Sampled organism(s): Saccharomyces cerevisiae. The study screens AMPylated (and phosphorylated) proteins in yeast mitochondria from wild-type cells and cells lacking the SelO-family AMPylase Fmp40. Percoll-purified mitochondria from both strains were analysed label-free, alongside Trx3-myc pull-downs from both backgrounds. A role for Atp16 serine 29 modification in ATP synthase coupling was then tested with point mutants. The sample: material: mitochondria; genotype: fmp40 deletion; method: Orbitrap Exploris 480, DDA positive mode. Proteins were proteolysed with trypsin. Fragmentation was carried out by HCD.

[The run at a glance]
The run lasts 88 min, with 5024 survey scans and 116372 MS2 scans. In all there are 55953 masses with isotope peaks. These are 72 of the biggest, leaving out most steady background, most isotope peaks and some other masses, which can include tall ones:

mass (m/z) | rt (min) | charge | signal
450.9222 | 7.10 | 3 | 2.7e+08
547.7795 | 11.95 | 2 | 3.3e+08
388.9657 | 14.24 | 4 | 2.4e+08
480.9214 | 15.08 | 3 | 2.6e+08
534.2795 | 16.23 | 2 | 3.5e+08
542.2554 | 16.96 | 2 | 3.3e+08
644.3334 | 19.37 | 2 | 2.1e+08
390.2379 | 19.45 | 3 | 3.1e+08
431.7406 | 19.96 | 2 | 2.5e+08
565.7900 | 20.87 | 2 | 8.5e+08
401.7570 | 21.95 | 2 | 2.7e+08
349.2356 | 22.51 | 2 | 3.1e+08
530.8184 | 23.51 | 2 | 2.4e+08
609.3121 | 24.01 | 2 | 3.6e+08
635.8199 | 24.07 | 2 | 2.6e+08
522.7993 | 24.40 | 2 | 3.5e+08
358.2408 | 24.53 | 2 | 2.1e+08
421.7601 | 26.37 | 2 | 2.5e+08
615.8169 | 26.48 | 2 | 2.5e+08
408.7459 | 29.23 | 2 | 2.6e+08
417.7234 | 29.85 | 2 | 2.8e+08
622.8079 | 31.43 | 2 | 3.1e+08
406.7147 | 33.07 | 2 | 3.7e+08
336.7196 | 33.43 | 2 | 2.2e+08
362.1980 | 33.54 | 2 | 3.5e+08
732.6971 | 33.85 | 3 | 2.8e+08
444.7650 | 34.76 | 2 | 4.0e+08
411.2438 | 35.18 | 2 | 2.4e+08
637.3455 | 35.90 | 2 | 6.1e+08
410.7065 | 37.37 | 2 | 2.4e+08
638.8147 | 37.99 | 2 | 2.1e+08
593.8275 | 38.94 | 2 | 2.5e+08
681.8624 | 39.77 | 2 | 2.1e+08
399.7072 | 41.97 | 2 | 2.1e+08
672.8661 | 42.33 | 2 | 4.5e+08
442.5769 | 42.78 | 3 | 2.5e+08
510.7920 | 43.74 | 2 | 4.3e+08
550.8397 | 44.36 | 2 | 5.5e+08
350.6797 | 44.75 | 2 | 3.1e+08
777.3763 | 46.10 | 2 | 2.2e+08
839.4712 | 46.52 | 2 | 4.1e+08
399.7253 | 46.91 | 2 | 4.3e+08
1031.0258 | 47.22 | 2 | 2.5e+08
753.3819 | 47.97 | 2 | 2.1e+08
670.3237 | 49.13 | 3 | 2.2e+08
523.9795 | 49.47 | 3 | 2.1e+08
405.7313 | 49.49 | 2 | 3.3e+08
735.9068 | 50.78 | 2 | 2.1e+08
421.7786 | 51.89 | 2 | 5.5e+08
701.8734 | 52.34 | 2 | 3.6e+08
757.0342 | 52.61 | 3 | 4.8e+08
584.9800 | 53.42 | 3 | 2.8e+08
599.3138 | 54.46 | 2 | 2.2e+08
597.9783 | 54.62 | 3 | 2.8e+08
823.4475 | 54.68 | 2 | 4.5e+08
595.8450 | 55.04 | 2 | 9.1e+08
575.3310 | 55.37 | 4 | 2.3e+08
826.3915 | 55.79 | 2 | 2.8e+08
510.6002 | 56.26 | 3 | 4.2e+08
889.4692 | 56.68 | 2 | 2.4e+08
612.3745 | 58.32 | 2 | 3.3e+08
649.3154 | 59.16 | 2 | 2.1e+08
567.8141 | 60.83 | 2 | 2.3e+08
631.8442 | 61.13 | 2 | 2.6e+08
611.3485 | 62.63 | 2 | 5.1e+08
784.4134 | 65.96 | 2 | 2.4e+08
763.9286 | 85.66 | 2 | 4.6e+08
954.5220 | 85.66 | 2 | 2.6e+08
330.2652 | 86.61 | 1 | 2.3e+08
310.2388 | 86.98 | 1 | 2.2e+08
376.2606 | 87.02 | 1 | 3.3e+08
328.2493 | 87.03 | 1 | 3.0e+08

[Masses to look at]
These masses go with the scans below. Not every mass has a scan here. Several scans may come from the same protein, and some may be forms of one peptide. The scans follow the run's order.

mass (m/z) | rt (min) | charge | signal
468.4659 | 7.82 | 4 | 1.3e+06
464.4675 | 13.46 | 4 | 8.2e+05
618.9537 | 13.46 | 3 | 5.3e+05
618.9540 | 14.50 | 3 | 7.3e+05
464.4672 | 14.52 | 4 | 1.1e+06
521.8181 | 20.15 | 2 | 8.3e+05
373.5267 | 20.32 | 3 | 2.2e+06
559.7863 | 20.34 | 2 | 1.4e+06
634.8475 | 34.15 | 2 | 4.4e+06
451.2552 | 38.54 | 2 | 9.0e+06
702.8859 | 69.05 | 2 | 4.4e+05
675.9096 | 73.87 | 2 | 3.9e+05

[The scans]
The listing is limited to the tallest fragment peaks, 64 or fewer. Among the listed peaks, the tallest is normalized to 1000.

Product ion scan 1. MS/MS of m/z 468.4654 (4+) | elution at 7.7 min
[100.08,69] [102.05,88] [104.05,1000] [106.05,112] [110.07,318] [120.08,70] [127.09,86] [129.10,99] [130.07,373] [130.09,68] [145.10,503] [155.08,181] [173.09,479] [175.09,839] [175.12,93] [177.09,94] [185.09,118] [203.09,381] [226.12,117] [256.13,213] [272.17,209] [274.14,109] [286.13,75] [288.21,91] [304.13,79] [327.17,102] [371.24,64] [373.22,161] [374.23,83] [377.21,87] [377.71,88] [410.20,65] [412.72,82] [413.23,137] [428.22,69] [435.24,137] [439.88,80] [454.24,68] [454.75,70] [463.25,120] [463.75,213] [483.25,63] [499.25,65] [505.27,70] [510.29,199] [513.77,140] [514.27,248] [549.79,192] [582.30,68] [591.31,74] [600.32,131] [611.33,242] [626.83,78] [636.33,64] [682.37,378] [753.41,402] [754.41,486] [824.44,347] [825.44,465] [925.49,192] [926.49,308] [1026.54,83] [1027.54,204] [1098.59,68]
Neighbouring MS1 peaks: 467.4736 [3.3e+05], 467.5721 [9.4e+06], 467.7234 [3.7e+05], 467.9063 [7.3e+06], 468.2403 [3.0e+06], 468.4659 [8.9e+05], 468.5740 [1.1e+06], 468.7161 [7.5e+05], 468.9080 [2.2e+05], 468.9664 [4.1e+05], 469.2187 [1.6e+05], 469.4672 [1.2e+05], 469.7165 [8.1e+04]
Fragment matches: imm E at 102.05 | imm M at 104.05 | imm H at 110.07 | imm F at 120.08 | y1 at 175.12 | y2 at 288.21 | y3-CH4SO at 371.24 | y3 at 435.24
Matches:
#1 NEVFHM[Oxidation]HHSETAM[Oxidation]LR	tentative, 60%
Source protein: Glycine dehydrogenase (decarboxylating), mitochondrial (GCV2, P49095), if the peptide is right

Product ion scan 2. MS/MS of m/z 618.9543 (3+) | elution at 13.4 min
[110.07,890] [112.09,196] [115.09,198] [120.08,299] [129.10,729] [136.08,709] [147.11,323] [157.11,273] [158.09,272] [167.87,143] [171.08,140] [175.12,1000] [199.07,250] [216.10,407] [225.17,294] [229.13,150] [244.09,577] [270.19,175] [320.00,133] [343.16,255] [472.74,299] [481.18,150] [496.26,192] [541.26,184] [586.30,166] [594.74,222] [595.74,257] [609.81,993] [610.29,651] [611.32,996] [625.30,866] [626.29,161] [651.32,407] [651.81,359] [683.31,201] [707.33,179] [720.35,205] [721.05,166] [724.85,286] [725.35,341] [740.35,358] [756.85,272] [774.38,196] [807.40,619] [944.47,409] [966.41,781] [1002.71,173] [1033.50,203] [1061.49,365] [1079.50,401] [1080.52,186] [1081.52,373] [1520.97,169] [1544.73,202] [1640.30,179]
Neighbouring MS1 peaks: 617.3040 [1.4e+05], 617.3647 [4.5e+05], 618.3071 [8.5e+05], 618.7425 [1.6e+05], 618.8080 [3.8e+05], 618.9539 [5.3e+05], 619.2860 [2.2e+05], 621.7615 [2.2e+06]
Fragment matches: imm H at 110.07 | imm R-NH3 at 112.09 | imm F at 120.08 | y1-H2O at 157.11 | y1-NH3 at 158.09 | y1 at 175.12 | a2 at 216.10 | b2 at 244.09 | b3 at 343.16 | y8++ at 472.74 | y9++ at 541.26 | y11-CH4SO++ at 651.32 | y11++ at 683.31 | y12-CH4SO++ at 724.85 | y12-CH4SO++ 13C at 725.35 | y12++ at 756.85 | y7 at 807.40 | y8 at 944.47 | y9 at 1081.52
Matches:
#1 NEVFHM[Oxidation]HHSETAMLR	confident, 99%
Source protein: Glycine dehydrogenase (decarboxylating), mitochondrial (GCV2, P49095)
Likely interfering peptide: RLPEDESYAR/2 at m/z 618.31, with b2 at 270.19 | b5 at 611.32 | y5 at 625.30 | b9 at 1061.49 | y9 at 1079.50

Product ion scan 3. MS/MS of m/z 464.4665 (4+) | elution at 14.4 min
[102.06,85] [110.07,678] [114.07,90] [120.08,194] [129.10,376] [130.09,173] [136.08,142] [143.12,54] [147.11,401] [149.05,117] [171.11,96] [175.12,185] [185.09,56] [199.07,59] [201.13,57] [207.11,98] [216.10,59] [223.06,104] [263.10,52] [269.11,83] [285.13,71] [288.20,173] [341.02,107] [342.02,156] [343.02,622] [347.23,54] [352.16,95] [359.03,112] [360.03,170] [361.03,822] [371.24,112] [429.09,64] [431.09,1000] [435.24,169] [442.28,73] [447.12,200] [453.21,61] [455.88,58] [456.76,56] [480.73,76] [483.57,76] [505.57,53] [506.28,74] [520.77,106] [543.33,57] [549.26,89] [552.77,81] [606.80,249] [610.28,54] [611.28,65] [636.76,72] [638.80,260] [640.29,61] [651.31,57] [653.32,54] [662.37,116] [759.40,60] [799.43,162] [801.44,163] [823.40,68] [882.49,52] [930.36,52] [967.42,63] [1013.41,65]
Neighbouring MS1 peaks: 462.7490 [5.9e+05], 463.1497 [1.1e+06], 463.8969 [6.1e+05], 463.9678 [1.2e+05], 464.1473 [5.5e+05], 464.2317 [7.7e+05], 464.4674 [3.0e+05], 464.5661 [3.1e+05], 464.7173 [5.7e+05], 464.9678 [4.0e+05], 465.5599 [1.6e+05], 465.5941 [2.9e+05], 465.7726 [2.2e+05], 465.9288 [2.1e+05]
Fragment matches: imm E at 102.06 | imm H at 110.07 | imm F at 120.08 | y1 at 175.12 | a2 at 216.10 | y2 at 288.20 | y3-CH4SO at 371.24 | y3 at 435.24 | y4-CH4SO at 442.28 | y11+++ at 455.88 | y8++ at 480.73 | y4 at 506.28 | y5-CH4SO at 543.33 | y9++ at 549.26 | y7-CH4SO at 759.40 | y7 at 823.40
Matches:
#1 NEVFHMHHSETAM[Oxidation]LR	confident, 99%
Source protein: Glycine dehydrogenase (decarboxylating), mitochondrial (GCV2, P49095)

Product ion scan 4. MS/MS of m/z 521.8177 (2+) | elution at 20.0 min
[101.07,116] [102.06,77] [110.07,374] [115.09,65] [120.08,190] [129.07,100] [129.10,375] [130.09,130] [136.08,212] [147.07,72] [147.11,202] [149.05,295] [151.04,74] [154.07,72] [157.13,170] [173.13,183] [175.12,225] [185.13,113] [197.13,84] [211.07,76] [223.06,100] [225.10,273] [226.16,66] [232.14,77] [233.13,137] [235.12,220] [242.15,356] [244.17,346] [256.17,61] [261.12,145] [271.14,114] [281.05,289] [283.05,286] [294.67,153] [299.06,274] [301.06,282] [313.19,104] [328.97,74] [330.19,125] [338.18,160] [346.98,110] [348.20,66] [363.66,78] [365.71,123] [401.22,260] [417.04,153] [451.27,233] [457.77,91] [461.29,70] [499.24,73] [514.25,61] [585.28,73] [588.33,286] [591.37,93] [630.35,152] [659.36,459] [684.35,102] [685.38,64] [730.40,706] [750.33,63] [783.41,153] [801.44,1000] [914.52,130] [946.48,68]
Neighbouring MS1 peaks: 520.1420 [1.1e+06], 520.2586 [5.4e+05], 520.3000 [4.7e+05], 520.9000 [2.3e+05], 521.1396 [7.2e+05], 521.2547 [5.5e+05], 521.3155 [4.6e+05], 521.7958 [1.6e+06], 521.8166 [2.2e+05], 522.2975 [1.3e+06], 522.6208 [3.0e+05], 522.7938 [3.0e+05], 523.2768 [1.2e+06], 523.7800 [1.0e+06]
Fragment matches: imm H at 110.07 | y1-H2O at 129.10 | y1-NH3 at 130.09 | y1 at 147.11 | b2 at 225.10 | y2-H2O at 226.16 | y2 at 244.17 | b3 at 338.18 | b4 at 451.27 | y5 at 591.37 | b6 at 685.38
Matches:
#1 SHLIPHLPK with an M+1 precursor	confident, 98%
Source protein: Glycine dehydrogenase (decarboxylating), mitochondrial (GCV2, P49095)

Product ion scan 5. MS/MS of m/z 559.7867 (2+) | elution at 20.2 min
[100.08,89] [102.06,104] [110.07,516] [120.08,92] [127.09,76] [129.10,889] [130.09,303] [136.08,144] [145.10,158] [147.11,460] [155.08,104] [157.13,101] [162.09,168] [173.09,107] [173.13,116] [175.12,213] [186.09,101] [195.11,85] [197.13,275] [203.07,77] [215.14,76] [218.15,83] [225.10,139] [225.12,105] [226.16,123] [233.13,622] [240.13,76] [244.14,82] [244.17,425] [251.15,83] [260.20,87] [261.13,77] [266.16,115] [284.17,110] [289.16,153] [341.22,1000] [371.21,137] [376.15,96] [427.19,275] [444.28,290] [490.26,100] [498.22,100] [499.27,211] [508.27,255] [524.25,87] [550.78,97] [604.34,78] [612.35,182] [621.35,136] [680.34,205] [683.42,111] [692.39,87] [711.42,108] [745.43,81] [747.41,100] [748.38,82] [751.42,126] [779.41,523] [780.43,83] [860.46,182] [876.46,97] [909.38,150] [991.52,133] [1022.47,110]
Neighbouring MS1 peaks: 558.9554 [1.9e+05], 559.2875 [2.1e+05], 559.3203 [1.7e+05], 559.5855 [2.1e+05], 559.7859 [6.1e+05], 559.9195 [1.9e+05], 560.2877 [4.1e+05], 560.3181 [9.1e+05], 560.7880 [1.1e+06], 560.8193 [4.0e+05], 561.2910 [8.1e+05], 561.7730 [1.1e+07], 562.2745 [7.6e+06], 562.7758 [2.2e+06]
Fragment matches: imm H at 110.07 | y1-H2O at 129.10 | y1-NH3 at 130.09 | y1 at 147.11 | a2 at 197.13 | b2 at 225.12 | y2-H2O at 266.16 | y2 at 284.17 | y3 at 371.21 | b4 at 427.19 | y4-H2O at 490.26 | b5 at 498.22 | y4 at 508.27 | precursor-H2O++ at 550.78 | y5 at 621.35 | y6 at 692.39 | b7 at 748.38
Matches:
#1 [Gln->pyro-Glu]-QLSDALHSHK	confident, 99%
Source protein: Glycine dehydrogenase (decarboxylating), mitochondrial (GCV2, P49095)

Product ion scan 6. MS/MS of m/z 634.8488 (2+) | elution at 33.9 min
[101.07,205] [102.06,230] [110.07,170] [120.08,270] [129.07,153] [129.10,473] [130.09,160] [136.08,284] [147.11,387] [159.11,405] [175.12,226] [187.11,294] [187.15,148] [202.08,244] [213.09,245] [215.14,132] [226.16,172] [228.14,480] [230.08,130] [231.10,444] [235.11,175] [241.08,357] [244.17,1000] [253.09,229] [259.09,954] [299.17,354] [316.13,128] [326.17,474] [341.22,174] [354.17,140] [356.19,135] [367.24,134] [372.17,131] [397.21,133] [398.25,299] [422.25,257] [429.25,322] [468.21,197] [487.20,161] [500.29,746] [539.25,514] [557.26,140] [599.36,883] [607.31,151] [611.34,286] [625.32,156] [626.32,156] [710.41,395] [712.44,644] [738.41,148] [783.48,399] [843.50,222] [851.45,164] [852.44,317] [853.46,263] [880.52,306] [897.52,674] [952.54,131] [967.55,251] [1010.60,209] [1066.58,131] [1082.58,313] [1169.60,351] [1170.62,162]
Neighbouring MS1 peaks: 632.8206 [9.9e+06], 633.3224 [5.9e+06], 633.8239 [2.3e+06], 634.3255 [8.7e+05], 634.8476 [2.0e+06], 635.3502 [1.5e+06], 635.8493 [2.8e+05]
Fragment matches: imm Q at 101.07 | a1 at 102.06 | internal AG at 129.07 | y1-H2O at 129.10 | y1-NH3 at 130.09 | y1 at 147.11 | y2-H2O at 226.16 | internal IN at 228.14 | a2 at 231.10 | b2-H2O at 241.08 | y2 at 244.17 | b2 at 259.09 | internal INA at 299.17 | internal LVAG at 341.22 | b3-H2O at 354.17 | internal VAGQ at 356.19 | b3 at 372.17 | y4 at 429.25 | b4-H2O at 468.21 | y5 at 500.29 | b5-H2O at 539.25 | b5 at 557.26 | y6 at 599.36 | y7 at 712.44 | y8 at 783.48 | y9 at 897.52 | y10 at 1010.60
Matches:
#1 EEINALVAGQPK	confident, 99%
Source protein: Glycine dehydrogenase (decarboxylating), mitochondrial (GCV2, P49095)

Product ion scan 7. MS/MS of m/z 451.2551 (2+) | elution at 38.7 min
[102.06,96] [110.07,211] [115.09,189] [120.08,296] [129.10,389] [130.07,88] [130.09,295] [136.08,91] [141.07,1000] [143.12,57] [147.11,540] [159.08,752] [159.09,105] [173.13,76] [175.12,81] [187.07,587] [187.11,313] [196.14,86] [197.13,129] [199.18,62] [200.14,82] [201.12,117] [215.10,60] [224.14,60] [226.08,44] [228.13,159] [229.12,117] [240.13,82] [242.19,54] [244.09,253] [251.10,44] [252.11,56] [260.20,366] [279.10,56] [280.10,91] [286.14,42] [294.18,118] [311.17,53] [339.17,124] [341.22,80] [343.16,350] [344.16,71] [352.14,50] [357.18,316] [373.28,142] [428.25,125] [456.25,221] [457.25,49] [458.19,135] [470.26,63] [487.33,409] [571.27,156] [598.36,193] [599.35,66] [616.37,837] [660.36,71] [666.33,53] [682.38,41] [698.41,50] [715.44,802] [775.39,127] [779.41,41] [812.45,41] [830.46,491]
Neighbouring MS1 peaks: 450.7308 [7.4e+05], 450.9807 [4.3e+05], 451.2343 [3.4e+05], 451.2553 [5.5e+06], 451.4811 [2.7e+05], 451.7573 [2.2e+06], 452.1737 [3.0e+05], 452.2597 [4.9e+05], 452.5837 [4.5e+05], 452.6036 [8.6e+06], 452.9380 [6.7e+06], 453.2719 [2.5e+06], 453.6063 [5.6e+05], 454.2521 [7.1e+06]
Fragment matches: imm E at 102.06 | y1-H2O at 129.10 | y1-NH3 at 130.09 | y1 at 147.11 | a2 at 159.08 | b2 at 187.07 | internal DV-CO at 187.11 | internal NL-CO at 200.14 | internal VE-CO at 201.12 | internal DV at 215.10 | internal EN-H2O at 226.08 | internal NL at 228.13 | internal VE at 229.12 | y2-H2O at 242.19 | internal EN at 244.09 | y2 at 260.20 | b3 at 286.14 | internal ENL-H2O at 339.17 | internal NLL at 341.22 | internal VEN at 343.16 | internal ENL at 357.18 | y3 at 373.28 | internal VENL at 456.25 | internal DVEN at 458.19 | internal ENLL at 470.26 | y4 at 487.33 | y5-H2O at 598.36 | y5-NH3 at 599.35 | y5 at 616.37 | y6-NH3 at 698.41 | y6 at 715.44 | y7-H2O at 812.45 | y7 at 830.46
Matches:
#1 ADVENLLK	confident, 99%
Source protein: Glycine dehydrogenase (decarboxylating), mitochondrial (GCV2, P49095)

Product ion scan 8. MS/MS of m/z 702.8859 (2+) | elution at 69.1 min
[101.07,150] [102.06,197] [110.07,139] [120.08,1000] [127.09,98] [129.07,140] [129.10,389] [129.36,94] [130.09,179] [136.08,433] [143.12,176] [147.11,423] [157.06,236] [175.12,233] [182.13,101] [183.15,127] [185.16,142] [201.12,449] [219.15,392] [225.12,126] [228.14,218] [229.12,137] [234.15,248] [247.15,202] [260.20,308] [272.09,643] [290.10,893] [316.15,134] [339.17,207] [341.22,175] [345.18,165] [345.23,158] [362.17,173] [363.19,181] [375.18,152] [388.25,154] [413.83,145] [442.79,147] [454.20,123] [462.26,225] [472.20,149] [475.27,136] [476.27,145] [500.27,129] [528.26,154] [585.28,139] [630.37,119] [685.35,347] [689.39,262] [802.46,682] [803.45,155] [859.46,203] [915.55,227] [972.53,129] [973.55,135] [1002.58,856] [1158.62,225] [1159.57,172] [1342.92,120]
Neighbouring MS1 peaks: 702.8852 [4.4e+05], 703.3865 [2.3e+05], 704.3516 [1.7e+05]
Fragment matches: imm E at 102.06 | y1-H2O at 129.10 | y1-NH3 at 130.09 | y1 at 147.11 | b2-H2O at 157.06 | y2 at 234.15 | b3-H2O at 272.09 | b3 at 290.10 | internal SDI at 316.15 | internal IIN at 341.22 | y3-H2O at 345.18 | y3 at 363.19 | y4 at 462.26 | b5-H2O at 472.20 | b6-H2O at 585.28 | y6 at 689.39 | y7 at 802.46 | y8 at 915.55 | y9 at 1002.58
Matches:
#1 SSDISIINLVESK	confident, 99%
Source protein: Chromosome stability protein 9 (CST9, Q06032)

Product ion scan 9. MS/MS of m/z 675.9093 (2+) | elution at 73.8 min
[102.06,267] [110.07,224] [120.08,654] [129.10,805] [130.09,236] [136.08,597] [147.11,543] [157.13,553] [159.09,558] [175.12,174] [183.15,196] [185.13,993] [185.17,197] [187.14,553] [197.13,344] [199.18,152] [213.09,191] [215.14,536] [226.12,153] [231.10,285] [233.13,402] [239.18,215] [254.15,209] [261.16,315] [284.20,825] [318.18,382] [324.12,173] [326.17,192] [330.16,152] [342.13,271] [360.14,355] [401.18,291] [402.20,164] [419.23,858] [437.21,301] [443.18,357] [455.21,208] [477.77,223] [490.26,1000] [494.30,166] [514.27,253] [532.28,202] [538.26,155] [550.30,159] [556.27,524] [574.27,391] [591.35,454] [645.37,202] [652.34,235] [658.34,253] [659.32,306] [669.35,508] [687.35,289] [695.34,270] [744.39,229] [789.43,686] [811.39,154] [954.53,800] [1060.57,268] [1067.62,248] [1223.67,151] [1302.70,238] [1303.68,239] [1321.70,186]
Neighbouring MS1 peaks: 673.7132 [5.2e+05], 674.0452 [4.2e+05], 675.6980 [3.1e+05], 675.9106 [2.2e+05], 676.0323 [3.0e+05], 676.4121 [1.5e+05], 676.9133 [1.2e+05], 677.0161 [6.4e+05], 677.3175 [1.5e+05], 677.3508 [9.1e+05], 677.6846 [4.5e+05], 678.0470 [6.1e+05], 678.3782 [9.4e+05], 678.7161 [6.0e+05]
Fragment matches: y1-H2O at 129.10 | y1-NH3 at 130.09 | imm Y at 136.08 | y1 at 147.11 | a2 at 157.13 | b2 at 185.13 | b3 at 284.20 | y8++ at 477.77 | y4 at 494.30 | internal PISYA at 532.28 | internal PISYAY at 695.34 | y6 at 744.39 | y8 at 954.53 | y9 at 1067.62
Matches:
#1 ALVLPISYAYIK	confident, 99%
Source protein: Glycine dehydrogenase (decarboxylating), mitochondrial (GCV2, P49095)

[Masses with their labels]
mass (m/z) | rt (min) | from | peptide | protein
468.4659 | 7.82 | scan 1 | NEVFHM[Oxidation]HHSETAM[Oxidation]LR (uncertain) | GCV2, if the peptide is right
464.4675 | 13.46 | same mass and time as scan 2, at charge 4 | NEVFHM[Oxidation]HHSETAMLR | GCV2
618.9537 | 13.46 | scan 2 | NEVFHM[Oxidation]HHSETAMLR | GCV2
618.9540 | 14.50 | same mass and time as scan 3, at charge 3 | NEVFHMHHSETAM[Oxidation]LR | GCV2
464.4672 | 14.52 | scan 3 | NEVFHMHHSETAM[Oxidation]LR | GCV2
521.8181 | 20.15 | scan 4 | SHLIPHLPK with an M+1 precursor | GCV2
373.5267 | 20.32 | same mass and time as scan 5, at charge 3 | [Gln->pyro-Glu]-QLSDALHSHK | GCV2
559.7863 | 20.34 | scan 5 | [Gln->pyro-Glu]-QLSDALHSHK | GCV2
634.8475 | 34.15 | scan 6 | EEINALVAGQPK | GCV2
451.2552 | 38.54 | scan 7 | ADVENLLK | GCV2
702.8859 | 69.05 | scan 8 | SSDISIINLVESK | CST9
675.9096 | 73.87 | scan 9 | ALVLPISYAYIK | GCV2

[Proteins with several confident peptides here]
- Scans 2, 3, 4, 5, 6, 7 and 9: 6 peptides of Glycine dehydrogenase (decarboxylating), mitochondrial (GCV2, P49095). These scans cover residues 296-305, 502-509, 541-555, 793-801, 828-839 and 950-961 of its 1034 residues. Scan 1 may belong here too.